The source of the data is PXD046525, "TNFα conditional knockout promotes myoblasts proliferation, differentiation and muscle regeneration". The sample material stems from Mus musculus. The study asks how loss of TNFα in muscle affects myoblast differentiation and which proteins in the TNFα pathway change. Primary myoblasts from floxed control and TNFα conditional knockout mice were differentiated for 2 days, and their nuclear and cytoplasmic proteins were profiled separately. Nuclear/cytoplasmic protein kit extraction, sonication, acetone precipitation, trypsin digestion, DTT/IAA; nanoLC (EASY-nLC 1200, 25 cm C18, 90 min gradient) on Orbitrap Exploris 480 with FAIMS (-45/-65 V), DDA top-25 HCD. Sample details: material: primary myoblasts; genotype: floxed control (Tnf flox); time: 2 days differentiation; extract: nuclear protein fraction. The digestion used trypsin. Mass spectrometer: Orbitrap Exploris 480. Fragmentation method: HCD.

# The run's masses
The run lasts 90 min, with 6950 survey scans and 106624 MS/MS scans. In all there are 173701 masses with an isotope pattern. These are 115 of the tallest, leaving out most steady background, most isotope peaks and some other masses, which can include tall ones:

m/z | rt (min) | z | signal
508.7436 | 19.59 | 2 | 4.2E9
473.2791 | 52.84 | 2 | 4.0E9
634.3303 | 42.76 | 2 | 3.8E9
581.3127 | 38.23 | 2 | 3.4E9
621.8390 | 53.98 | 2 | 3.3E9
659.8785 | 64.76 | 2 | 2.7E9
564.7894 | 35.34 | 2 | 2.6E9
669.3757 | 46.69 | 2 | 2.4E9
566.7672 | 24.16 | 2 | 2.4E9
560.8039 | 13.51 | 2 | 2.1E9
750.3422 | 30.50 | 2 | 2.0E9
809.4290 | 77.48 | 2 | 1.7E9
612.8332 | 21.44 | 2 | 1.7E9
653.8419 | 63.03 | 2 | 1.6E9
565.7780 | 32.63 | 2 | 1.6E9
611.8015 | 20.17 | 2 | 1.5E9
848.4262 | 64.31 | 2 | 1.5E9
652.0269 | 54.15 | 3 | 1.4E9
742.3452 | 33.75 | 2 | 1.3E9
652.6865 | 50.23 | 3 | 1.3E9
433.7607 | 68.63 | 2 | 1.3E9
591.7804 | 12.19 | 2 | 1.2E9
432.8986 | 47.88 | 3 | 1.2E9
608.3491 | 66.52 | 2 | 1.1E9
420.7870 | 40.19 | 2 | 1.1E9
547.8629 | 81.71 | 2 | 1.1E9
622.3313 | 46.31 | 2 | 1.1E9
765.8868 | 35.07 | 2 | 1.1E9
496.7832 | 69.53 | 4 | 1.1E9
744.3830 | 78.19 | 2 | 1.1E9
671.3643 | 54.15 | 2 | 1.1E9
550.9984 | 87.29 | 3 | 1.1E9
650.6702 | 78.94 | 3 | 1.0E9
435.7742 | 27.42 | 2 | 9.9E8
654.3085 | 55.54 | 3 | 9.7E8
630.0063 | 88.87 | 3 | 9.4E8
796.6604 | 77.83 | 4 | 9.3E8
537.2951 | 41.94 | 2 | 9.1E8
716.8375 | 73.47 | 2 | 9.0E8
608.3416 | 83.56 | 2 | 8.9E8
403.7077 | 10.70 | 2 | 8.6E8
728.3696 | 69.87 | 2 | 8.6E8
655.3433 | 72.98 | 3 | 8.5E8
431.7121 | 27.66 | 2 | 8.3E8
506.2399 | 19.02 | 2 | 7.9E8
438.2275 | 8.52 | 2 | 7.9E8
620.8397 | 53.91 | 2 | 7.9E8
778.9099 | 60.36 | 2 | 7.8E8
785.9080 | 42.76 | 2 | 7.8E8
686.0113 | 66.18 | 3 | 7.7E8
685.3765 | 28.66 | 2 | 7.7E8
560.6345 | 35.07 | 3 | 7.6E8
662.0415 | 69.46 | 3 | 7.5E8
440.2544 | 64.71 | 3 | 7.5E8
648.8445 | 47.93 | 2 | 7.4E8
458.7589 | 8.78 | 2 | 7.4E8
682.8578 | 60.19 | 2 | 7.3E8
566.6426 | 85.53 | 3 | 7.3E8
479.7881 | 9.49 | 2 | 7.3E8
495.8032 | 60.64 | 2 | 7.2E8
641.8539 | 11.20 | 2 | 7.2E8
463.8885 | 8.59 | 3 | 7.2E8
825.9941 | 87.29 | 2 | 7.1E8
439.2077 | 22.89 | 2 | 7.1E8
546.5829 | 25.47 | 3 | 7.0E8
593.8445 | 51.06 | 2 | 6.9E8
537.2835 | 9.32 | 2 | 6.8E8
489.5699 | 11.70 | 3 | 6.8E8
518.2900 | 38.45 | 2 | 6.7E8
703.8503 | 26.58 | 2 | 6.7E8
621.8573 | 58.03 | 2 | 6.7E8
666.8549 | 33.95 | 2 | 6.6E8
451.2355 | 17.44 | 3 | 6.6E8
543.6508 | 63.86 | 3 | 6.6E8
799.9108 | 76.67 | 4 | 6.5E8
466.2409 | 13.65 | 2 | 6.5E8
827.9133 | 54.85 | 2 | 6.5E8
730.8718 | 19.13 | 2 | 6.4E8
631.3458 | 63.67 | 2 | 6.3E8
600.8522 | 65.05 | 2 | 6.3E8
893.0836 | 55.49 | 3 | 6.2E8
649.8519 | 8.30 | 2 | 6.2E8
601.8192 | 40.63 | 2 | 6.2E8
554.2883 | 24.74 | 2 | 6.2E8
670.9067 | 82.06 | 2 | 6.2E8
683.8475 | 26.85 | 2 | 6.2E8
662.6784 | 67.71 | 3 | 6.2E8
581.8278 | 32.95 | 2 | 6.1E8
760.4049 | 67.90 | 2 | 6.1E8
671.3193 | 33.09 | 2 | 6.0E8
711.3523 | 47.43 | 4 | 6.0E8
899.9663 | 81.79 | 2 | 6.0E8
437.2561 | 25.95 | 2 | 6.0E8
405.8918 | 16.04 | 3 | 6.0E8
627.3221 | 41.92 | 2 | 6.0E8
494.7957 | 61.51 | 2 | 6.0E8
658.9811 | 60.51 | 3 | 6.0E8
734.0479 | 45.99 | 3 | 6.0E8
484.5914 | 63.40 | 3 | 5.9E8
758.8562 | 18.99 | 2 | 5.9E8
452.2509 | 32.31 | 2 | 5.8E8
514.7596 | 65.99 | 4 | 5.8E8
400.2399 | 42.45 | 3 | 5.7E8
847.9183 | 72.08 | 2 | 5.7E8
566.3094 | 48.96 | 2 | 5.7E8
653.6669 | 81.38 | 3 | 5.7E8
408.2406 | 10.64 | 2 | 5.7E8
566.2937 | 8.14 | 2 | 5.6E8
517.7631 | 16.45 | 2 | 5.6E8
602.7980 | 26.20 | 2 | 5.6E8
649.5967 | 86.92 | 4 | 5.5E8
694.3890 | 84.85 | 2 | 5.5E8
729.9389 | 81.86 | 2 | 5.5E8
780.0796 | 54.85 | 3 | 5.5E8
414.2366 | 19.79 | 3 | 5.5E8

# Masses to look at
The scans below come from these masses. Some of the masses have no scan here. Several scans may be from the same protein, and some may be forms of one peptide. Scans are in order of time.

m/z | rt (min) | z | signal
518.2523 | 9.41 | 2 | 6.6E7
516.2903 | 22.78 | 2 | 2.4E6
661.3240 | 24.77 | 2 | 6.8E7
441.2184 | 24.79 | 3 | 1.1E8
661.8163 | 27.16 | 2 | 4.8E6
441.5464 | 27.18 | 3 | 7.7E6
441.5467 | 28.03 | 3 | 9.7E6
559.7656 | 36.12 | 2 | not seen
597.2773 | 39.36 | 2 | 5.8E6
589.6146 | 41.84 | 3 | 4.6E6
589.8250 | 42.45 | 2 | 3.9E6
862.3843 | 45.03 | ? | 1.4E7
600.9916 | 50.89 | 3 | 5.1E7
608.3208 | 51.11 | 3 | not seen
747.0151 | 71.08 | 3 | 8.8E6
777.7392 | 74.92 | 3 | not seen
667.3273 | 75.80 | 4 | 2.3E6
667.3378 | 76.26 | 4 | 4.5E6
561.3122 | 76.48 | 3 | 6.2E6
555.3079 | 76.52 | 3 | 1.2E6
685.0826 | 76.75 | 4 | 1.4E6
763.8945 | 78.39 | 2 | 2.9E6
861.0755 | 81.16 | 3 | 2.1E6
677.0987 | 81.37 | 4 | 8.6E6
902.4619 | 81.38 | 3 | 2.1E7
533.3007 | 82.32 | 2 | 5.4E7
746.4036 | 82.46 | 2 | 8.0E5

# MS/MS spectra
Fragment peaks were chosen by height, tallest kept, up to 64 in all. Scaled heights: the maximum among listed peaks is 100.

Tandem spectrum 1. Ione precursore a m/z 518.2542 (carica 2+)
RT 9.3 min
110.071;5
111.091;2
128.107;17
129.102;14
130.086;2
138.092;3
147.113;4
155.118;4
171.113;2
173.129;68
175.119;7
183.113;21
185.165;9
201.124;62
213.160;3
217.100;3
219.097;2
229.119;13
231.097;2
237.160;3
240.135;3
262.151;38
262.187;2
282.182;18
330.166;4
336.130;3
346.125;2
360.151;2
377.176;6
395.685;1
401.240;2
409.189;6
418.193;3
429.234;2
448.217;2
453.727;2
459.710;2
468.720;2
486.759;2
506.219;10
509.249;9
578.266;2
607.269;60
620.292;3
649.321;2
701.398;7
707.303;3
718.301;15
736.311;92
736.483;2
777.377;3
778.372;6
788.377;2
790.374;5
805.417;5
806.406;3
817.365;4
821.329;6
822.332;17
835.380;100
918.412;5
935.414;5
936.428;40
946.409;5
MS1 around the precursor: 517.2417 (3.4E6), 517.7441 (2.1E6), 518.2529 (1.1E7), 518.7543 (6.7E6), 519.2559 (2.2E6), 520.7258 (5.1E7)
Matches:
1) VTVETEDSR, confident
From: Myosin-3 (Myh3, P13541)
Peak identities: {"175.119": "y1+", "262.151": "y2+", "377.176": "y3+", "506.219": "y4+", "607.269": "y5+", "736.311": "y6+", "835.380": "y7+", "418.193": "y7++", "936.428": "y8+", "468.720": "y8++", "201.124": "b2+", "429.234": "b4+", "360.151": "y3-NH3+", "718.301": "y6-H2O+", "817.365": "y7-H2O+", "409.189": "y7-H2O++", "918.412": "y8-H2O+", "459.710": "y8-H2O++", "183.113": "b2-H2O+", "282.182": "b3-H2O+", "173.129": "a2+", "401.240": "a4+", "509.249": "precursor-H2O++", "229.119": "internal VE", "231.097": "internal ET", "330.166": "internal TVE", "346.125": "internal TED"}

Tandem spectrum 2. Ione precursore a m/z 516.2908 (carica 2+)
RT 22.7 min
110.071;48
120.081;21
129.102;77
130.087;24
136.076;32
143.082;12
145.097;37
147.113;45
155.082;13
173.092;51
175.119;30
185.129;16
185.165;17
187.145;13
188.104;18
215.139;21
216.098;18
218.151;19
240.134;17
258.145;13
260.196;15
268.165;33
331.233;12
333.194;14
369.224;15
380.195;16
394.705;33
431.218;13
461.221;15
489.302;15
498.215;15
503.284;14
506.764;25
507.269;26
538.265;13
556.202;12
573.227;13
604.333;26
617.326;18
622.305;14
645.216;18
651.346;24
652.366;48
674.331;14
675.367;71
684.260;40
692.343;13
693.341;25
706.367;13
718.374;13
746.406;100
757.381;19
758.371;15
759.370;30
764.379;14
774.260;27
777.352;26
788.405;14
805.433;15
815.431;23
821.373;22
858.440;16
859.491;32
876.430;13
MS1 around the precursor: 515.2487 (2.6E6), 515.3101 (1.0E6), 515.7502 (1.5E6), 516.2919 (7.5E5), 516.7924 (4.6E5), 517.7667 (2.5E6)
Matches:
1) ATIAATGDLAK, confident
From: Myosin-3 (Myh3, P13541)
Peak identities: {"147.113": "y1+", "218.151": "y2+", "331.233": "y3+", "503.284": "y5+", "604.333": "y6+", "675.367": "y7+", "746.406": "y8+", "859.491": "y9+", "173.092": "b2+", "129.102": "y1-H2O+", "130.087": "y1-NH3+", "155.082": "b2-H2O+", "268.165": "b3-H2O+", "145.097": "a2+"}

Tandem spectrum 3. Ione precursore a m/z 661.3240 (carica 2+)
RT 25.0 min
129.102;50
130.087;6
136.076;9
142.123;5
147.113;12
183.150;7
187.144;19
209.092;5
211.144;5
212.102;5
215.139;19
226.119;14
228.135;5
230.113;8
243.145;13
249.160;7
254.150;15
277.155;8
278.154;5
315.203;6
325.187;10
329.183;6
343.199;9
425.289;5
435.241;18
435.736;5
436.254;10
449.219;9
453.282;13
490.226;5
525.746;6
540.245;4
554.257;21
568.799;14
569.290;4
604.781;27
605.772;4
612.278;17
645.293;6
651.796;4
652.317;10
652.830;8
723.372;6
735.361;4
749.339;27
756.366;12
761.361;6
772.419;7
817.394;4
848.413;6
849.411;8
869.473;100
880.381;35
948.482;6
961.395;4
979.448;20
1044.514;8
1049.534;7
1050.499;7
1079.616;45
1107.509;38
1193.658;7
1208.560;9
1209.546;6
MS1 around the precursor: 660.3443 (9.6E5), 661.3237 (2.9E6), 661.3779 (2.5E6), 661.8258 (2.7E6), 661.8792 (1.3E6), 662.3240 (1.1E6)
Matches:
1) LTGAVMHYGNMK, confident
From: Myosin-3 (Myh3, P13541) (or a close relative)
Peak identities: {"147.113": "y1+", "278.154": "y2+", "449.219": "y4+", "612.278": "y5+", "749.339": "y6+", "880.381": "y7+", "979.448": "y8+", "490.226": "y8++", "525.746": "y9++", "1107.509": "y10+", "554.257": "y10++", "1208.560": "y11+", "604.781": "y11++", "215.139": "b2+", "343.199": "b4+", "129.102": "y1-H2O+", "130.087": "y1-NH3+", "254.150": "b3-H2O+", "325.187": "b4-H2O+", "187.144": "a2+", "315.203": "a4+", "652.317": "precursor-H2O++", "212.102": "internal TGA-H2O", "228.135": "internal GAV", "230.113": "internal TGA", "329.183": "internal TGAV", "136.076": "imm. Y"}
Apparently also in the isolation window: KNPLPPSVGVADK/2 at m/z 661.38, with b2+ 243.145, b4+ 453.282, y8+ 772.419, y9+ 869.473, y11+ 1079.616, y12+ 1193.658

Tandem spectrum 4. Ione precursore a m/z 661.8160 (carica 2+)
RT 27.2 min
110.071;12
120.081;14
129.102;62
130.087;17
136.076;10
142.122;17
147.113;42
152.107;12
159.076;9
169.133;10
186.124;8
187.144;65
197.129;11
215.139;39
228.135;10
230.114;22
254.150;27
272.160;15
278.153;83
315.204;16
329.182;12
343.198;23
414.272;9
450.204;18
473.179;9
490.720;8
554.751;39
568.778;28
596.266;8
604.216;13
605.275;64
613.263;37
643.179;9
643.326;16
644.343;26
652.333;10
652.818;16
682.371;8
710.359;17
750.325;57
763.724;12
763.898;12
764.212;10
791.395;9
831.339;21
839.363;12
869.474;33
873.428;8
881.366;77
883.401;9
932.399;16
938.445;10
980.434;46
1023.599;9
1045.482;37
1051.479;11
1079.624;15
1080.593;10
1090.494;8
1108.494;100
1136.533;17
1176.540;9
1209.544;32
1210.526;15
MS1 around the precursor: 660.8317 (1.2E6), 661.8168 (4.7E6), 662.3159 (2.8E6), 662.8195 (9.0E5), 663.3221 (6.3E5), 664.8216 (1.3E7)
Relative to scan 3, the neutral mass is about 0.98 Da heavier. Recurring here: that scan's b2+, b4+, y1+ and y2+. Moved by the same mass: scan 3's y4+ to 450.204, y5+ to 613.263, y6+ to 750.325, y7+ to 881.366, y8+ to 980.434.
Matches:
1) LTGAVMHYGN(deam)MK, confident
From: Myosin-3 (Myh3, P13541) (or a close relative)
Peak identities: {"147.113": "y1+", "278.153": "y2+", "450.204": "y4+", "613.263": "y5+", "750.325": "y6+", "881.366": "y7+", "980.434": "y8+", "490.720": "y8++", "1051.479": "y9+", "1108.494": "y10+", "554.751": "y10++", "1209.544": "y11+", "605.275": "y11++", "215.139": "b2+", "272.160": "b3+", "343.198": "b4+", "873.428": "b8+", "1045.482": "b10+", "129.102": "y1-H2O+", "130.087": "y1-NH3+", "596.266": "y11-H2O++", "197.129": "b2-H2O+", "254.150": "b3-H2O+", "187.144": "a2+", "315.204": "a4+", "652.818": "precursor-H2O++", "159.076": "internal TG", "228.135": "internal GAV", "230.114": "internal TGA", "329.182": "internal TGAV", "473.179": "internal HYGN(deam)", "110.071": "imm. H", "136.076": "imm. Y"}

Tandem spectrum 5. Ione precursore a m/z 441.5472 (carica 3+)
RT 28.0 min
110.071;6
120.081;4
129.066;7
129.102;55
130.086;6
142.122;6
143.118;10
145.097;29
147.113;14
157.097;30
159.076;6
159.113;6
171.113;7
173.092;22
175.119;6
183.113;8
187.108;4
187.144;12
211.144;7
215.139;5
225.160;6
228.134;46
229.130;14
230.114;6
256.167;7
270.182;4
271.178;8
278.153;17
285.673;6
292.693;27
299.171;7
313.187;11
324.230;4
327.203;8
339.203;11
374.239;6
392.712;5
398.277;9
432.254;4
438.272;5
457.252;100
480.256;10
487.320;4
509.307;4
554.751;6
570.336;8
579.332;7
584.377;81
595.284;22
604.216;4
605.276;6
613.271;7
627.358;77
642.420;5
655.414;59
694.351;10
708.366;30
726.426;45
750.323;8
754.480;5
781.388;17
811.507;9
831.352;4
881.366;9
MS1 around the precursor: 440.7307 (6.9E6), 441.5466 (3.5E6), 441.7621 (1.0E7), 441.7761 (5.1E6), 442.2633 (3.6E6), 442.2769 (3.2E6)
The same neutral mass as scan 4, in a different charge state. The peaks in common include scan 4's b2+, y1+, y2+, y5+, y6+, y7+, y10++ and y11++.
Matches:
1) LTGAVMHYGN(deam)MK, probable
From: Myosin-3 (Myh3, P13541) (or a close relative)
Peak identities: {"147.113": "y1+", "278.153": "y2+", "613.271": "y5+", "750.323": "y6+", "881.366": "y7+", "554.751": "y10++", "605.276": "y11++", "215.139": "b2+", "129.102": "y1-H2O+", "130.086": "y1-NH3+", "187.144": "a2+", "110.071": "imm. H"}

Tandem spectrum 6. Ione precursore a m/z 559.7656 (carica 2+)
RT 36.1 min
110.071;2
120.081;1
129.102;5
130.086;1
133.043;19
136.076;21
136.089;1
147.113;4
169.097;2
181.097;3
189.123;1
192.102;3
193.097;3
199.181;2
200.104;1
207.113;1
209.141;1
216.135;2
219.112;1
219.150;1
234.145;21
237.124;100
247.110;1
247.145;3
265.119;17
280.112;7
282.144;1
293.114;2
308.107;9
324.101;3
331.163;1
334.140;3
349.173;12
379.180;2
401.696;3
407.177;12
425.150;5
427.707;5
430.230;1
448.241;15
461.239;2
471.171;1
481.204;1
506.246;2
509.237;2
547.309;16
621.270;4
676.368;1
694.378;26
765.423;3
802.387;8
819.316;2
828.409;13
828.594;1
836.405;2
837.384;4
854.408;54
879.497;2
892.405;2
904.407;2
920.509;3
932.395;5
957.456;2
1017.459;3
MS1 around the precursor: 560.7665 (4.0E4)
Matches:
1) TYC(cam)FVVDSK, confident
From: Myosin-3 (Myh3, P13541)
Peak identities: {"147.113": "y1+", "234.145": "y2+", "349.173": "y3+", "448.241": "y4+", "547.309": "y5+", "694.378": "y6+", "854.408": "y7+", "427.707": "y7++", "509.237": "y8++", "265.119": "b2+", "425.150": "b3+", "129.102": "y1-H2O+", "130.086": "y1-NH3+", "216.135": "y2-H2O+", "331.163": "y3-H2O+", "430.230": "y4-H2O+", "676.368": "y6-H2O+", "836.405": "y7-H2O+", "837.384": "y7-NH3+", "247.110": "b2-H2O+", "237.124": "a2+", "219.150": "internal FV-CO", "247.145": "internal FV", "280.112": "internal C(cam)F-CO", "308.107": "internal C(cam)F", "324.101": "internal YC(cam)", "407.177": "internal C(cam)FV", "461.239": "internal FVVD", "471.171": "internal YC(cam)F", "506.246": "internal C(cam)FVV", "120.081": "imm. F", "133.043": "imm. C(cam)", "136.076": "imm. Y"}

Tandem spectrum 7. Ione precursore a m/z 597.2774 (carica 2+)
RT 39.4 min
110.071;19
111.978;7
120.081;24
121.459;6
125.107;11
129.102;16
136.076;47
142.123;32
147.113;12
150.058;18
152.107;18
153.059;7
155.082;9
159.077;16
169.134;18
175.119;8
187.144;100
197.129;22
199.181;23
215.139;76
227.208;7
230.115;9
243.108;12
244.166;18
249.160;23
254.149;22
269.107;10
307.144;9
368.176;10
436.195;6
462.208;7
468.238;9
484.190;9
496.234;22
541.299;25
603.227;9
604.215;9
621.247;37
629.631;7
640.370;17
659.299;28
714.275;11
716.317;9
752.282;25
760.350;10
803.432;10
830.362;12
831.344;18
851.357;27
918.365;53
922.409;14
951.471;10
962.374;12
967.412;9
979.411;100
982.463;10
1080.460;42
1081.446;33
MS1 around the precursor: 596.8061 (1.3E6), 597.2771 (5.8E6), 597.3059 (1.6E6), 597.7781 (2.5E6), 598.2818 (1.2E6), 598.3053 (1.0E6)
Compared with scan 3, the neutral mass is about 128.09 Da lighter. The peaks in common include that scan's b2+. Moved by the same mass: that scan's y2+ to 150.058 (y1+ here), y5+ to 484.190 (y4+ here), y6+ to 621.247 (y5+ here), y7+ to 752.282 (y6+ here), y8+ to 851.357 (y7+ here).
Matches:
1) LTGAVMHYGNM, confident
From: Myosin-3 (Myh3, P13541) (or a close relative)
Peak identities: {"150.058": "y1+", "484.190": "y4+", "621.247": "y5+", "752.282": "y6+", "851.357": "y7+", "922.409": "y8+", "979.411": "y9+", "1080.460": "y10+", "215.139": "b2+", "604.215": "y5-NH3+", "962.374": "y9-NH3+", "197.129": "b2-H2O+", "254.149": "b3-H2O+", "187.144": "a2+", "244.166": "a3+", "159.077": "internal TG", "230.115": "internal TGA", "269.107": "internal MH", "368.176": "internal VMH", "110.071": "imm. H", "136.076": "imm. Y"}

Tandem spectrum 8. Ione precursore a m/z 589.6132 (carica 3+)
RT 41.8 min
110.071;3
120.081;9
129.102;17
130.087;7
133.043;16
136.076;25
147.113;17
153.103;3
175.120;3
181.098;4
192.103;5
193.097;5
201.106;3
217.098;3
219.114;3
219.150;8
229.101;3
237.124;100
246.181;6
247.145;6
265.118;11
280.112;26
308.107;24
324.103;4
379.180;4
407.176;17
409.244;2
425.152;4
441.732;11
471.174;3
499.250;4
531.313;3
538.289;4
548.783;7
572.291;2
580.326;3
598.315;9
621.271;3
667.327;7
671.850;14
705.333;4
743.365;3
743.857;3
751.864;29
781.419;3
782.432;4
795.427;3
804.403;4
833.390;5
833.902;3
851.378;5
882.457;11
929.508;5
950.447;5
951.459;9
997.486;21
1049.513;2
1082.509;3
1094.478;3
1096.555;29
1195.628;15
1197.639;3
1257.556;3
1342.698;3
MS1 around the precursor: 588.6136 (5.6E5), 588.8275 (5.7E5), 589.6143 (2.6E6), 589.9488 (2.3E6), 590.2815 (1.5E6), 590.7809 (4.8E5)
Against scan 6, this peptide measures about 648.30 Da heavier. Shared peaks include scan 6's b2+, b3+ and y1+. Moved by the same mass: scan 6's y2+ to 882.457 (y7+ here), y3+ to 997.486 (y8+ here), y4+ to 1096.555 (y9+ here), y5+ to 1195.628 (y10+ here), y6+ to 1342.698 (y11+ here).
Matches:
1) TYC(cam)FVVDSKEEYVK, probable
From: Myosin-3 (Myh3, P13541)
Peak identities: {"147.113": "y1+", "246.181": "y2+", "409.244": "y3+", "538.289": "y4+", "667.327": "y5+", "795.427": "y6+", "882.457": "y7+", "441.732": "y7++", "997.486": "y8+", "499.250": "y8++", "1096.555": "y9+", "548.783": "y9++", "1195.628": "y10+", "598.315": "y10++", "1342.698": "y11+", "671.850": "y11++", "751.864": "y12++", "833.390": "y13++", "265.118": "b2+", "425.152": "b3+", "129.102": "y1-H2O+", "130.087": "y1-NH3+", "1082.509": "b9-H2O+", "237.124": "a2+", "219.150": "internal FV-CO", "247.145": "internal FV", "280.112": "internal C(cam)F-CO", "308.107": "internal C(cam)F", "324.103": "internal YC(cam)", "407.176": "internal C(cam)FV", "471.174": "internal YC(cam)F", "120.081": "imm. F", "133.043": "imm. C(cam)", "136.076": "imm. Y"}

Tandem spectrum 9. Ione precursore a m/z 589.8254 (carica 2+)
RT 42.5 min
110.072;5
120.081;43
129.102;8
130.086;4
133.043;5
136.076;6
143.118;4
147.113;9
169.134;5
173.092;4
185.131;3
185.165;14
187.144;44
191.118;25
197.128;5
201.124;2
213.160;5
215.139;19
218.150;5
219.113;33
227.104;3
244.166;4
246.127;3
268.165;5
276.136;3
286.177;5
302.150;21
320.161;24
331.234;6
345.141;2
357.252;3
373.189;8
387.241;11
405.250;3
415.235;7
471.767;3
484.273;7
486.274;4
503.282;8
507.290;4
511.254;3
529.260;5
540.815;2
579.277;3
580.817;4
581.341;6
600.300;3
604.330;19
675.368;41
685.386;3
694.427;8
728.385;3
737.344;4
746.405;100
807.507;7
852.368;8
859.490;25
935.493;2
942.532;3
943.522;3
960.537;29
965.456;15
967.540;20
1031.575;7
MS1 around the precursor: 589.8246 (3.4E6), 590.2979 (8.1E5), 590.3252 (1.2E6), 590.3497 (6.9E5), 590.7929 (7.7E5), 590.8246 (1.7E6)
Against scan 2, this peptide measures about 147.07 Da heavier. Shared peaks include that scan's y1+, y2+, y3+, y5+, y6+, y7+, y8+ and y9+. Shifted by that mass: scan 2's b2+ to 320.161 (b3+ here).
Matches:
1) FATIAATGDLAK, confident
From: Myosin-3 (Myh3, P13541)
Peak identities: {"147.113": "y1+", "218.150": "y2+", "331.234": "y3+", "503.282": "y5+", "604.330": "y6+", "675.368": "y7+", "746.405": "y8+", "859.490": "y9+", "960.537": "y10+", "1031.575": "y11+", "219.113": "b2+", "320.161": "b3+", "129.102": "y1-H2O+", "130.086": "y1-NH3+", "201.124": "y2-NH3+", "942.532": "y10-H2O+", "471.767": "y10-H2O++", "507.290": "y11-H2O++", "302.150": "b3-H2O+", "415.235": "b4-H2O+", "486.274": "b5-H2O+", "191.118": "a2+", "580.817": "precursor-H2O++", "173.092": "internal AT", "185.131": "internal IA", "187.144": "internal TI-CO", "197.128": "internal TI-H2O", "215.139": "internal TI", "268.165": "internal ATI-H2O", "286.177": "internal ATI", "345.141": "internal ATGD", "120.081": "imm. F"}

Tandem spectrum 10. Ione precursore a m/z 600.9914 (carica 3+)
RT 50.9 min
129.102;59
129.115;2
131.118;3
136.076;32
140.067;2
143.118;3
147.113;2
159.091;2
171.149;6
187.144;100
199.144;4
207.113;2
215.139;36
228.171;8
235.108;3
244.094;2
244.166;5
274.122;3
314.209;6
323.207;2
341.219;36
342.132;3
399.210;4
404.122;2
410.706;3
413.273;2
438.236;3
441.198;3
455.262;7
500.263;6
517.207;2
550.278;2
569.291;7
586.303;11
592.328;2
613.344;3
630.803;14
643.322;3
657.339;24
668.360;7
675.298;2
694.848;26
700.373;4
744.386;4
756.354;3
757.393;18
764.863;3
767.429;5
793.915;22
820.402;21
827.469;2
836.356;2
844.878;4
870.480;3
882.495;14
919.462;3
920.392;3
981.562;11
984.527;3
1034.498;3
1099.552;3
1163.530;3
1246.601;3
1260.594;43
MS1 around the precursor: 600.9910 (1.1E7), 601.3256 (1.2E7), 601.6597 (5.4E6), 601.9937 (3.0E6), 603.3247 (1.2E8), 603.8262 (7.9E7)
Matches:
1) TLVVKPEDVYAMNPPK, confident
From: Myosin-3 (Myh3, P13541)
Peak identities: {"147.113": "y1+", "244.166": "y2+", "341.219": "y3+", "455.262": "y4+", "586.303": "y5+", "657.339": "y6+", "820.402": "y7+", "410.706": "y7++", "1034.498": "y9+", "1260.594": "y11+", "630.803": "y11++", "694.848": "y12++", "744.386": "y13++", "793.915": "y14++", "215.139": "b2+", "314.209": "b3+", "413.273": "b4+", "882.495": "b8+", "981.562": "b9+", "129.102": "y1-H2O+", "323.207": "y3-H2O+", "438.236": "y4-NH3+", "187.144": "a2+", "171.149": "internal VV-CO", "199.144": "internal VV", "207.113": "internal YA-CO", "228.171": "internal VK", "235.108": "internal YA", "342.132": "internal PED", "441.198": "internal PEDV", "675.298": "internal PEDVYA", "136.076": "imm. Y"}
Apparently also in the isolation window: IC(cam)DQWDNLGSLTHSR/3 at m/z 601.28, with b2+ 274.122, y3+ 399.210, b4+ 517.207, y5+ 613.344, y6+ 700.373, y7+ 757.393, y8+ 870.480, y9+ 984.527, y10+ 1099.552

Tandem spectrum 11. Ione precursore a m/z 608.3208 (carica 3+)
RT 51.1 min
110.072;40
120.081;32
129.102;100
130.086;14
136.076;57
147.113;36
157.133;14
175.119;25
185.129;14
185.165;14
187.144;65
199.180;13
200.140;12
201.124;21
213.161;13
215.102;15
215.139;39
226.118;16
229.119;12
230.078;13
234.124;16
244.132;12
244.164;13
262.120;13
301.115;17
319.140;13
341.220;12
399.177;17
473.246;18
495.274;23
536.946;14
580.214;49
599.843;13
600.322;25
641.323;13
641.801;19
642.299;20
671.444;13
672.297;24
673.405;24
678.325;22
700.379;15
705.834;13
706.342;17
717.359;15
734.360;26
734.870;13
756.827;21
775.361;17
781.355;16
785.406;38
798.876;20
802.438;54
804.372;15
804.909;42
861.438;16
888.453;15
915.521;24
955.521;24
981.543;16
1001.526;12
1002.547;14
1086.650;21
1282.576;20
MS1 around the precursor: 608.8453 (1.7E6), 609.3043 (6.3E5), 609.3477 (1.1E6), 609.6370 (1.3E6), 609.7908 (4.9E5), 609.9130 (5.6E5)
Matches:
1) TLVVKPEDVYAMNPPK with a sodium ion in place of a proton (+21.982 Da) (unlocalised), possible
From: Myosin-3 (Myh3, P13541), if the peptide is right
Peak identities: {"147.113": "y1+", "244.164": "y2+", "341.220": "y3+", "1282.576": "y11+", "641.801": "y11++", "705.834": "y12++", "804.909": "y14++", "861.438": "y15++", "215.139": "b2+", "129.102": "y1-H2O+", "130.086": "y1-NH3+", "187.144": "a2+", "136.076": "imm. Y", "642.299": "y11++ M+1"}

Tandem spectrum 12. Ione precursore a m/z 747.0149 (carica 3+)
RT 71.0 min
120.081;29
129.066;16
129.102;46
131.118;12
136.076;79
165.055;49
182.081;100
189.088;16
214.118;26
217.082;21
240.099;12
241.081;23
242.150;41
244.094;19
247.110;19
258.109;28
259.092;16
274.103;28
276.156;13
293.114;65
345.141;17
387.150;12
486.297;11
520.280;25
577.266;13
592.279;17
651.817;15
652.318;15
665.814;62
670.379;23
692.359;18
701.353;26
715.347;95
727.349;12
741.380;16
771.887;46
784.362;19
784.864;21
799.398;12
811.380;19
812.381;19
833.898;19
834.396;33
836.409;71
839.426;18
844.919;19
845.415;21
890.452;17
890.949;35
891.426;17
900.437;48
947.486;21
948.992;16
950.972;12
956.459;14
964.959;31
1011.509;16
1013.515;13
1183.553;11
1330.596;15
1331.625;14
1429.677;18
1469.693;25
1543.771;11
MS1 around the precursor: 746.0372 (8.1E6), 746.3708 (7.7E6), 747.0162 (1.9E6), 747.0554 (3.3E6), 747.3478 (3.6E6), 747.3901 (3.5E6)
Matches:
1) LQQFFNHHMFVLEQEEY, confident
From: Myosin-3 (Myh3, P13541) (or a close relative)
Peak identities: {"182.081": "y1+", "242.150": "b2+", "1183.553": "b9+", "592.279": "b9++", "665.814": "b10++", "1429.677": "b11+", "715.347": "b11++", "771.887": "b12++", "836.409": "b13++", "900.437": "b14++", "964.959": "b15++", "293.114": "y2-H2O+", "240.099": "internal EQ-H2O", "241.081": "internal EE-H2O", "258.109": "internal EQ", "259.092": "internal EE", "387.150": "internal EQE", "120.081": "imm. F", "136.076": "imm. Y"}

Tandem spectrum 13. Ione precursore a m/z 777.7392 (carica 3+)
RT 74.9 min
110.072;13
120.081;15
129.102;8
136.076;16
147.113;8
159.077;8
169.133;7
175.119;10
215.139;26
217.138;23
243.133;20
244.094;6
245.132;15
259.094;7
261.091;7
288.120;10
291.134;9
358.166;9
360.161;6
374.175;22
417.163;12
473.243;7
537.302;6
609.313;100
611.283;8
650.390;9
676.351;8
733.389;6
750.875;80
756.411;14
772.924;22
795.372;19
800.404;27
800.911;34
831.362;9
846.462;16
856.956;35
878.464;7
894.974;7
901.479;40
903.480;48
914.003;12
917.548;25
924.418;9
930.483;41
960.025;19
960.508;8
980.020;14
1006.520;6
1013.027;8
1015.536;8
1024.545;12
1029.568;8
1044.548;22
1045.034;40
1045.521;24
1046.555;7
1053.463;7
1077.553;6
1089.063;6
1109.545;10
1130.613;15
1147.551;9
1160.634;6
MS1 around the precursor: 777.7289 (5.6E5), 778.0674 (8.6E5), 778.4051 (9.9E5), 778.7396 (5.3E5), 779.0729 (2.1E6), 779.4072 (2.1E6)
Matches:
1) IEDM(ox)AMLTHLNEPAVLYNLK, probable
From: Myosin-3 (Myh3, P13541)
Peak identities: {"147.113": "y1+", "537.302": "y4+", "650.390": "y5+", "917.548": "y8+", "1160.634": "y10+", "756.411": "y13++", "878.464": "y15++", "914.003": "y16++", "1045.034": "y18++", "1109.545": "y19++", "243.133": "b2+", "358.166": "b3+", "129.102": "y1-H2O+", "1029.568": "y9-NH3+", "1013.027": "y18-CH4SO++", "1077.553": "y19-CH4SO++", "215.139": "a2+", "110.072": "imm. H", "136.076": "imm. Y"}

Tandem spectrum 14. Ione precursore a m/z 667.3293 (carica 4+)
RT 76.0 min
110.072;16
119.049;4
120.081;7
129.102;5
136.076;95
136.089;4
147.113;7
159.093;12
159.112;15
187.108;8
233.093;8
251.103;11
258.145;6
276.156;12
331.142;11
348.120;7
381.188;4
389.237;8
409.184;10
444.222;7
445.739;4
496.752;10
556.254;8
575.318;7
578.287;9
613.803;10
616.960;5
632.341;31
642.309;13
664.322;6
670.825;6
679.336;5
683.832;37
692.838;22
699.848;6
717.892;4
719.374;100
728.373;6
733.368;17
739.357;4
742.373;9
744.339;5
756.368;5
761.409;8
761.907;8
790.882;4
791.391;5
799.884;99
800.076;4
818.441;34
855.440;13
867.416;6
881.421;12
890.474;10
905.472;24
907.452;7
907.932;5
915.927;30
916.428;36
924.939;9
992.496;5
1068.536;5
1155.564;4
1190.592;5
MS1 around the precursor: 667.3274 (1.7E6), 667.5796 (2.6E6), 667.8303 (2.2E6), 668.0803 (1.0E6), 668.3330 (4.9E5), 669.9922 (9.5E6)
Matches:
1) AEAHFSLVHYAGTVDYSVSGWLEK, confident
From: Myosin-3 (Myh3, P13541)
Peak identities: {"147.113": "y1+", "276.156": "y2+", "389.237": "y3+", "575.318": "y4+", "632.341": "y5+", "719.374": "y6+", "818.441": "y7+", "905.472": "y8+", "1068.536": "y9+", "409.184": "b4+", "556.254": "b5+", "756.368": "b7+", "855.440": "b8+", "992.496": "b9+", "496.752": "b9++", "1155.564": "b10+", "578.287": "b10++", "613.803": "b11++", "642.309": "b12++", "692.838": "b13++", "742.373": "b14++", "799.884": "b15++", "881.421": "b16++", "924.939": "b17++", "616.960": "b17+++", "129.102": "y1-H2O+", "258.145": "y2-H2O+", "683.832": "b13-H2O++", "733.368": "b14-H2O++", "790.882": "b15-H2O++", "915.927": "b17-H2O++", "381.188": "a4+", "728.373": "a7+", "159.112": "internal SV-CO", "187.108": "internal SV", "233.093": "internal YS-H2O", "251.103": "internal YS", "331.142": "internal SGW", "444.222": "internal SGWL", "110.072": "imm. H", "120.081": "imm. F", "136.076": "imm. Y", "159.093": "imm. W", "791.391": "b15-H2O++ M+1", "916.428": "b17-H2O++ M+1"}

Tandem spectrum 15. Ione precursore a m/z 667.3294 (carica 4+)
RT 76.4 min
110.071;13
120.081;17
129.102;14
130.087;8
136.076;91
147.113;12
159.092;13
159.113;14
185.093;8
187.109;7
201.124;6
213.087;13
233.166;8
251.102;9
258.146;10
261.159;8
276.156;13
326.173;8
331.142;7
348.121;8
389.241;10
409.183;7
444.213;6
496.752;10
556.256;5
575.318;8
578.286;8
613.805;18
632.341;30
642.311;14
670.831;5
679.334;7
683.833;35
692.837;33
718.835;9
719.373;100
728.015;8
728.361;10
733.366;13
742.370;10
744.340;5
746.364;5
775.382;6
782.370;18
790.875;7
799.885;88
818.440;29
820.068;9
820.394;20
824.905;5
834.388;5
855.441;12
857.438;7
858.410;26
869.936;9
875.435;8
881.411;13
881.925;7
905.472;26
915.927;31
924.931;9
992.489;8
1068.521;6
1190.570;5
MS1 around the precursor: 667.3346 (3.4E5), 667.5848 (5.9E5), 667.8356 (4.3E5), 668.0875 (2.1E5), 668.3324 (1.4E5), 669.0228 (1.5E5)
Same precursor as scan 14 and at about the same time. The peaks in common include that scan's y1+, y2+, y3+, y4+, y5+, y6+, y7+ and y8+.
Matches:
1) AEAHFSLVHYAGTVDYSVSGWLEK, confident
From: Myosin-3 (Myh3, P13541)
Peak identities: {"147.113": "y1+", "276.156": "y2+", "389.241": "y3+", "575.318": "y4+", "632.341": "y5+", "719.373": "y6+", "818.440": "y7+", "905.472": "y8+", "409.183": "b4+", "556.256": "b5+", "855.441": "b8+", "992.489": "b9+", "496.752": "b9++", "578.286": "b10++", "613.805": "b11++", "642.311": "b12++", "692.837": "b13++", "742.370": "b14++", "799.885": "b15++", "881.411": "b16++", "924.931": "b17++", "129.102": "y1-H2O+", "130.087": "y1-NH3+", "258.146": "y2-H2O+", "683.833": "b13-H2O++", "733.366": "b14-H2O++", "790.875": "b15-H2O++", "915.927": "b17-H2O++", "159.113": "internal SV-CO", "187.109": "internal SV", "201.124": "internal SL", "251.102": "internal YS", "331.142": "internal SGW", "110.071": "imm. H", "120.081": "imm. F", "136.076": "imm. Y", "159.092": "imm. W"}

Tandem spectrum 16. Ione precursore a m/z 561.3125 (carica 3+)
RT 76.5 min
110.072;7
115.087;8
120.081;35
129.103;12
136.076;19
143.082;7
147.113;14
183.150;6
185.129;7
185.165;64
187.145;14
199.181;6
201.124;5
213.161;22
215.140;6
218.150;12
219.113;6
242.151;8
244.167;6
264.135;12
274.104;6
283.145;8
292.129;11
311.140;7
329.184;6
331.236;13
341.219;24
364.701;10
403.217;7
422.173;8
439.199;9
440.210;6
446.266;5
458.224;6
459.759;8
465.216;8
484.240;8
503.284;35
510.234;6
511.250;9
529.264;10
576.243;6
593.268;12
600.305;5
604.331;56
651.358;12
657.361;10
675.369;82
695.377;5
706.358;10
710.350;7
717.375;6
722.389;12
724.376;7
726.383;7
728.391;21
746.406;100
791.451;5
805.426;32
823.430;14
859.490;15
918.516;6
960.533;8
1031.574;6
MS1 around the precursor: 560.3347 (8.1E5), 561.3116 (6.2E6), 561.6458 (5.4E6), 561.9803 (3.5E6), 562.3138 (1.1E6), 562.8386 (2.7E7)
Relative to scan 9, this peptide measures about 503.28 Da heavier. Shared peaks include that scan's y3+, y5+, y6+, y7+, y8+, y9+, y10+ and y11+. Moved by the same mass: scan 9's b2+ to 722.389 (b6+ here), b3+ to 823.430 (b7+ here).
Matches:
1) VIQYFATIAATGDLAK, confident
From: Myosin-3 (Myh3, P13541)
Peak identities: {"147.113": "y1+", "218.150": "y2+", "331.236": "y3+", "446.266": "y4+", "503.284": "y5+", "604.331": "y6+", "675.369": "y7+", "746.406": "y8+", "859.490": "y9+", "960.533": "y10+", "1031.574": "y11+", "213.161": "b2+", "341.219": "b3+", "651.358": "b5+", "722.389": "b6+", "823.430": "b7+", "129.103": "y1-H2O+", "201.124": "y2-NH3+", "657.361": "y7-H2O+", "329.184": "y7-H2O++", "728.391": "y8-H2O+", "364.701": "y8-H2O++", "726.383": "y14-H2O++", "805.426": "b7-H2O+", "918.516": "b8-H2O+", "185.165": "a2+", "115.087": "internal AA-CO", "143.082": "internal AA", "185.129": "internal IA", "187.145": "internal TI-CO", "215.140": "internal TI", "219.113": "internal FA", "242.151": "internal IQ", "264.135": "internal QY-CO", "274.104": "internal TGD", "283.145": "internal YF-CO", "292.129": "internal QY", "311.140": "internal YF", "439.199": "internal QYF", "510.234": "internal QYFA", "120.081": "imm. F", "136.076": "imm. Y"}

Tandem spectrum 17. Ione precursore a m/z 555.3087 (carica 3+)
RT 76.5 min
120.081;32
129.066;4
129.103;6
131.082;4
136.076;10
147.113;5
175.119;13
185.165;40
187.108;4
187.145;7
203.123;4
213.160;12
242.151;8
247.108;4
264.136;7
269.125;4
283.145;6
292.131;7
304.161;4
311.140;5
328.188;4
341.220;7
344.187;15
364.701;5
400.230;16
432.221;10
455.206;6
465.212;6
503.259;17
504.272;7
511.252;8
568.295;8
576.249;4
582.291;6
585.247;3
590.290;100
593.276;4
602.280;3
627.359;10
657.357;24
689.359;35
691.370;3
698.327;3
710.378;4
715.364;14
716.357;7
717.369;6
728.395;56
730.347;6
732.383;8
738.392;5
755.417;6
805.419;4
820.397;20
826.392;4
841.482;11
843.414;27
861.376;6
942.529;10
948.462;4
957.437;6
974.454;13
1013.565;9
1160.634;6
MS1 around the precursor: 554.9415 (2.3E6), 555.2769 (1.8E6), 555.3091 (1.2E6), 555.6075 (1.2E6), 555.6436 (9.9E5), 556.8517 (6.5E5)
Compared with scan 16, the neutral mass is about 18.01 Da lighter. Shared peaks include that scan's b2+, b3+ and y1+. Moved by the same mass: that scan's y7+ to 657.357, y8+ to 728.395, y9+ to 841.482, y10+ to 942.529, y11+ to 1013.565.
Matches:
1) VIQYFATIAAT(-h2o)GDLAK, possible
2) VIQYFATIAATGD(-h2o)LAK, unlikely
From: Myosin-3 (Myh3, P13541)
Peak identities (first sequence): {"147.113": "y1+", "657.357": "y7+", "728.395": "y8+", "364.701": "y8++", "841.482": "y9+", "942.529": "y10+", "1013.565": "y11+", "1160.634": "y12+", "213.160": "b2+", "341.220": "b3+", "129.103": "y1-H2O+", "710.378": "y8-H2O+", "717.369": "y14-H2O++", "805.419": "b7-H2O+", "185.165": "a2+", "120.081": "imm. F", "136.076": "imm. Y"}

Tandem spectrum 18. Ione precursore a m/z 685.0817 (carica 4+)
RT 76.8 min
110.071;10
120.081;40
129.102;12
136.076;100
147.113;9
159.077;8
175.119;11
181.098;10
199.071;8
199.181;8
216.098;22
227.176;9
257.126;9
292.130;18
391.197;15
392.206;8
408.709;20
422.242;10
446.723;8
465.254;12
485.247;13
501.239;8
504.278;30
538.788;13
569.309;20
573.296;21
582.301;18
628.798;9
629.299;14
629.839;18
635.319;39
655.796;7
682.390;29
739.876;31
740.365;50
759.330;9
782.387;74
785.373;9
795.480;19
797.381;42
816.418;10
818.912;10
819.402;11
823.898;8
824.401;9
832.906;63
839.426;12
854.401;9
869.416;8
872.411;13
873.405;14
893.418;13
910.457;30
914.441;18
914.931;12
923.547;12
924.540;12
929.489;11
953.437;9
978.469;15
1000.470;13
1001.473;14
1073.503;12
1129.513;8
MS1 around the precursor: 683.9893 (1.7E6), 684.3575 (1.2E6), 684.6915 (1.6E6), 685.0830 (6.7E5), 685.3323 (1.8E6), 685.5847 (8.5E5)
Matches:
1) RQEAPPHIFSISDN(deam)AYQFMLTDR, probable
From: Myosin-3 (Myh3, P13541) (or a close relative)
Peak identities: {"175.119": "y1+", "391.197": "y3+", "504.278": "y4+", "635.319": "y5+", "782.387": "y6+", "910.457": "y7+", "1073.503": "y8+", "485.247": "b4+", "582.301": "b5+", "816.418": "b7+", "408.709": "b7++", "929.489": "b8+", "465.254": "b8++", "538.788": "b9++", "739.876": "b13++", "797.381": "b14++", "832.906": "b15++", "914.441": "b16++", "978.469": "b17++", "893.418": "y7-NH3+", "446.723": "y7-H2O++", "573.296": "b10-H2O++", "629.839": "b11-H2O++", "823.898": "b15-H2O++", "824.401": "b15-NH3++", "292.130": "internal YQ", "110.071": "imm. H", "120.081": "imm. F", "136.076": "imm. Y"}

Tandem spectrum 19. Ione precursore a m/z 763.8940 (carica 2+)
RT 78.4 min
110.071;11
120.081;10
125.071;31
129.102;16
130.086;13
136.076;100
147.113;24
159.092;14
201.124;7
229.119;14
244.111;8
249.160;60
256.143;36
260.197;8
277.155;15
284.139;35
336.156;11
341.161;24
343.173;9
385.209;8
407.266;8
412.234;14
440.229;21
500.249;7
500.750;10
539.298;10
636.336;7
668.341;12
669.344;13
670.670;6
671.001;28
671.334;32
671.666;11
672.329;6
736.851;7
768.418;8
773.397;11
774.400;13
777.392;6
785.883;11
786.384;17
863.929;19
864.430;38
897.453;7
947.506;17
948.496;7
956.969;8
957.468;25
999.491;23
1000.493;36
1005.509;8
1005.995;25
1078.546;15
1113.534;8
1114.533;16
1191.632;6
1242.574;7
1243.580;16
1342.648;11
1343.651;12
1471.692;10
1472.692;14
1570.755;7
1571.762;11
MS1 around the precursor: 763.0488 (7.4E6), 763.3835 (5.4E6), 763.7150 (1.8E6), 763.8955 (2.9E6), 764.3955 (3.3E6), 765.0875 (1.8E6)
Matches:
1) TAYLMGLN(deam)SSDLLK, probable
From: Myosin-3 (Myh3, P13541)
Peak identities: {"147.113": "y1+", "260.197": "y2+", "777.392": "y7+", "947.506": "y9+", "1078.546": "y10+", "1191.632": "y11+", "336.156": "b3+", "129.102": "y1-H2O+", "130.086": "y1-NH3+", "669.344": "y12-NH3++", "136.076": "imm. Y"}

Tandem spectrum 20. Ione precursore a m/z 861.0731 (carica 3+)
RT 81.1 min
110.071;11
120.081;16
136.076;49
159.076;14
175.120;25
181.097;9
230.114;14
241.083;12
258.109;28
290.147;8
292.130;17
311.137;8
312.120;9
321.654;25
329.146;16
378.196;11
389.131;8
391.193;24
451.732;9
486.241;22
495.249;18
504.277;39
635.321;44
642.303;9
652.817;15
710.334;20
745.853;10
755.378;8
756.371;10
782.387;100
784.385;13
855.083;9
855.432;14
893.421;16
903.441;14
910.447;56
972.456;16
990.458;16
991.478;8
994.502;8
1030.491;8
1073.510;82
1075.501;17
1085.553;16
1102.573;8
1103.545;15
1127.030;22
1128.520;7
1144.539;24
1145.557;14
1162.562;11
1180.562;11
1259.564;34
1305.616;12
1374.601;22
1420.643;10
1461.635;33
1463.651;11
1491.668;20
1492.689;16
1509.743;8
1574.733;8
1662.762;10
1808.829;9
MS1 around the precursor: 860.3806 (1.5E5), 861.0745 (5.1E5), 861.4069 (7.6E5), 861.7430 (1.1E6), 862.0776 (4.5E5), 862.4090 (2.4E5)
Against scan 18, this peptide measures about 156.10 Da lighter. The peaks in common include scan 18's y1+, y3+, y4+, y5+, y6+, y7+ and y8+. Shifted by that mass: that scan's b4+ to 329.146 (b3+ here).
Matches:
1) QEAPPHIFSISDN(deam)AYQFMLTDR, confident
From: Myosin-3 (Myh3, P13541) (or a close relative)
Peak identities: {"175.120": "y1+", "290.147": "y2+", "391.193": "y3+", "504.277": "y4+", "635.321": "y5+", "782.387": "y6+", "910.447": "y7+", "1073.510": "y8+", "1144.539": "y9+", "1259.564": "y10+", "1374.601": "y11+", "1461.635": "y12+", "1574.733": "y13+", "1808.829": "y15+", "1127.030": "y19++", "1162.562": "y20++", "258.109": "b2+", "329.146": "b3+", "893.421": "y7-NH3+", "241.083": "b2-NH3+", "311.137": "b3-H2O+", "312.120": "b3-NH3+", "642.303": "b6-H2O+", "321.654": "b6-H2O++", "755.378": "b7-H2O+", "756.371": "b7-NH3+", "378.196": "b7-H2O++", "903.441": "b8-NH3+", "451.732": "b8-H2O++", "990.458": "b9-NH3+", "495.249": "b9-H2O++", "1102.573": "b10-H2O+", "1103.545": "b10-NH3+", "1305.616": "b12-NH3+", "652.817": "b12-H2O++", "1420.643": "b13-NH3+", "710.334": "b13-H2O++", "1491.668": "b14-NH3+", "745.853": "b14-H2O++", "230.114": "a2+", "292.130": "internal YQ", "389.131": "internal SDN(deam)A", "110.071": "imm. H", "120.081": "imm. F", "136.076": "imm. Y"}

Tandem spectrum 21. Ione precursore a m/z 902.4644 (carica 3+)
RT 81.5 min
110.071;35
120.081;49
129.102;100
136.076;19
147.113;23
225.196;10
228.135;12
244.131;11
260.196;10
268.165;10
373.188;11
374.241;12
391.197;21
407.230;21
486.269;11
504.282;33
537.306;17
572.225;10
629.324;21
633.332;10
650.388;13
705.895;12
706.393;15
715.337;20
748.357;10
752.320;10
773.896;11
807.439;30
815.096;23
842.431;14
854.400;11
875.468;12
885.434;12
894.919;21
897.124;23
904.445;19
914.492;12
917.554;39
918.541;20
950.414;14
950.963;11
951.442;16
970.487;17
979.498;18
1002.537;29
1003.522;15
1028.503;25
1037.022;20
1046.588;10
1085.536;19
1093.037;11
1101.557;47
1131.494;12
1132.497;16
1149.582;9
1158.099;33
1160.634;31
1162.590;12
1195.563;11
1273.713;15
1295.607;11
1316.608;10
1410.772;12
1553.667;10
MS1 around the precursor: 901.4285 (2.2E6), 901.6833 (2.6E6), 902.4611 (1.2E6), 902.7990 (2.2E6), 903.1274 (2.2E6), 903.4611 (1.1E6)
Compared with scan 13, the neutral mass is about 374.18 Da heavier. The peaks in common include that scan's y1+, y4+, y5+, y8+ and y10+.
Matches:
1) FDKIEDMAMLTHLNEPAVLYNLK, confident
From: Myosin-3 (Myh3, P13541)
Peak identities: {"147.113": "y1+", "260.196": "y2+", "374.241": "y3+", "537.306": "y4+", "650.388": "y5+", "917.554": "y8+", "1046.588": "y9+", "1160.634": "y10+", "1273.713": "y11+", "1410.772": "y12+", "705.895": "y12++", "979.498": "y17++", "1037.022": "y18++", "1101.557": "y19++", "1158.099": "y20++", "815.096": "y21+++", "391.197": "b3+", "504.282": "b4+", "633.332": "b5+", "748.357": "b6+", "950.414": "b8+", "1295.607": "b11+", "894.919": "b15++", "1028.503": "b18++", "129.102": "y1-H2O+", "1093.037": "y19-NH3++", "1149.582": "y20-NH3++", "373.188": "b3-H2O+", "486.269": "b4-H2O+", "244.131": "b4-NH3++", "228.135": "internal LN", "268.165": "internal PAV", "110.071": "imm. H", "120.081": "imm. F", "136.076": "imm. Y", "706.393": "y12++ M+1"}

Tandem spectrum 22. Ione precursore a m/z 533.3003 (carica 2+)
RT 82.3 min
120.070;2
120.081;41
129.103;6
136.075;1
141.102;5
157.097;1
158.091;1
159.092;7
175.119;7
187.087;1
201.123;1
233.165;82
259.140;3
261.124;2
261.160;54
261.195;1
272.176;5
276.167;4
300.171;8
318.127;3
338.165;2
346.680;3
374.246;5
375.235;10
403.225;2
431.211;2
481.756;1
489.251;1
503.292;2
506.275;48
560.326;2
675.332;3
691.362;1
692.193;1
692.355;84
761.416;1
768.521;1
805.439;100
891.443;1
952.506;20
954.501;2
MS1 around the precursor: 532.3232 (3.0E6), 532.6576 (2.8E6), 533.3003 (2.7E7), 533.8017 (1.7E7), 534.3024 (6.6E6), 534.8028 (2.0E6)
Matches:
1) LFLWMVTR, confident
From: Myosin-3 (Myh3, P13541)
Peak identities: {"175.119": "y1+", "276.167": "y2+", "375.235": "y3+", "506.275": "y4+", "692.355": "y5+", "346.680": "y5++", "805.439": "y6+", "403.225": "y6++", "952.506": "y7+", "261.160": "b2+", "374.246": "b3+", "560.326": "b4+", "691.362": "b5+", "158.091": "y1-NH3+", "259.140": "y2-NH3+", "489.251": "y4-NH3+", "675.332": "y5-NH3+", "338.165": "y5-NH3++", "233.165": "a2+", "201.123": "internal VT", "272.176": "internal LW-CO", "300.171": "internal LW", "318.127": "internal WM", "431.211": "internal LWM", "120.081": "imm. F", "159.092": "imm. W"}

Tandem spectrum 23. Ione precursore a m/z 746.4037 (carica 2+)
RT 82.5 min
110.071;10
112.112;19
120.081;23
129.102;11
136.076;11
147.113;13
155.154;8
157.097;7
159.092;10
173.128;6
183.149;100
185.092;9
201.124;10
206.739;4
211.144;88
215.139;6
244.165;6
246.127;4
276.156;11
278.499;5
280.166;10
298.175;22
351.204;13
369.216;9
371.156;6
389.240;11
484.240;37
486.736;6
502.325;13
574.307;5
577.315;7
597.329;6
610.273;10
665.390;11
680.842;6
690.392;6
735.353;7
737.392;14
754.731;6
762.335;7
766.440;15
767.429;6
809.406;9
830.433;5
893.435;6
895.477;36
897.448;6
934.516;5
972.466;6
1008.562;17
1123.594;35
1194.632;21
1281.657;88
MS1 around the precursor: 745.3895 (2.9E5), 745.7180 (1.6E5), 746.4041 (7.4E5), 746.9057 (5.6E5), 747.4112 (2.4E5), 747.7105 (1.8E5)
Matches:
1) (+26)-LASADIETYLLEK, probable
From: Myosin-3 (Myh3, P13541) (or a close relative)
Peak identities: {"147.113": "y1+", "276.156": "y2+", "389.240": "y3+", "502.325": "y4+", "665.390": "y5+", "766.440": "y6+", "895.477": "y7+", "1008.562": "y8+", "1123.594": "y9+", "1194.632": "y10+", "1281.657": "y11+", "211.144": "b2+", "298.175": "b3+", "369.216": "b4+", "484.240": "b5+", "597.329": "b6+", "129.102": "y1-H2O+", "280.166": "b3-H2O+", "351.204": "b4-H2O+", "809.406": "b8-H2O+", "972.466": "b9-H2O+", "112.112": "a1+", "183.149": "a2+", "737.392": "precursor-H2O++", "136.076": "imm. Y"}

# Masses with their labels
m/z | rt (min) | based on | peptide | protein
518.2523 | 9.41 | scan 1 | VTVETEDSR | Myh3
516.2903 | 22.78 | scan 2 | ATIAATGDLAK | Myh3
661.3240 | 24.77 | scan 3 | LTGAVMHYGNMK | Myh3 (or a close relative)
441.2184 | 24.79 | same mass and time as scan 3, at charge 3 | LTGAVMHYGNMK | Myh3 (or a close relative)
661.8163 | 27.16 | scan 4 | LTGAVMHYGN(deam)MK | Myh3 (or a close relative)
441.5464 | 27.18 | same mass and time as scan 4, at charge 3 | LTGAVMHYGN(deam)MK | Myh3 (or a close relative)
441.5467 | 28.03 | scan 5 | LTGAVMHYGN(deam)MK | Myh3 (or a close relative)
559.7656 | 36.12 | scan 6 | TYC(cam)FVVDSK | Myh3
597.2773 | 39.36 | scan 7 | LTGAVMHYGNM | Myh3 (or a close relative)
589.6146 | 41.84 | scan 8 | TYC(cam)FVVDSKEEYVK | Myh3
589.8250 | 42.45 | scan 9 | FATIAATGDLAK | Myh3
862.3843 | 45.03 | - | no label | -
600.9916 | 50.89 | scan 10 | TLVVKPEDVYAMNPPK | Myh3
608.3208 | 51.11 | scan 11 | TLVVKPEDVYAMNPPK, carrying a sodium ion in place of a proton (+21.982 Da) at an undetermined site (only a guess) | Myh3, if the peptide is right
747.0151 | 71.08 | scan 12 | LQQFFNHHMFVLEQEEY | Myh3 (or a close relative)
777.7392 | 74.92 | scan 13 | IEDM(ox)AMLTHLNEPAVLYNLK | Myh3
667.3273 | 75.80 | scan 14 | AEAHFSLVHYAGTVDYSVSGWLEK | Myh3
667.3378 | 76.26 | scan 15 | AEAHFSLVHYAGTVDYSVSGWLEK | Myh3
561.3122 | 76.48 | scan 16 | VIQYFATIAATGDLAK | Myh3
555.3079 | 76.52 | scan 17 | VIQYFATIAAT(-h2o)GDLAK (site uncertain) | Myh3
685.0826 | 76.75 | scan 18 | RQEAPPHIFSISDN(deam)AYQFMLTDR | Myh3 (or a close relative)
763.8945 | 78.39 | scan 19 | TAYLMGLN(deam)SSDLLK | Myh3
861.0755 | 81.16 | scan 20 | QEAPPHIFSISDN(deam)AYQFMLTDR | Myh3 (or a close relative)
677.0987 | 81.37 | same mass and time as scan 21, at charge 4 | FDKIEDMAMLTHLNEPAVLYNLK | Myh3
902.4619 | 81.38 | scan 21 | FDKIEDMAMLTHLNEPAVLYNLK | Myh3
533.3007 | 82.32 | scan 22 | LFLWMVTR | Myh3
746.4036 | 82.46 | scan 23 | (+26)-LASADIETYLLEK | Myh3 (or a close relative)

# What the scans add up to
- Scans 1, 2, 3, 4, 5, 6, 7, 8, 9, 10, 12, 13, 14, 15, 16, 17, 18, 19, 20, 21, 22 and 23: 18 peptides of Myosin-3 (Myh3, P13541). These scans cover residues 36-49, 60-107, 148-170, 192-207, 259-271, 353-364, 385-398, 436-443, 486-502 and 574-597 of its 1940 residues. 6 of the peptides could also come from a close relative. Scan 11 may belong here too.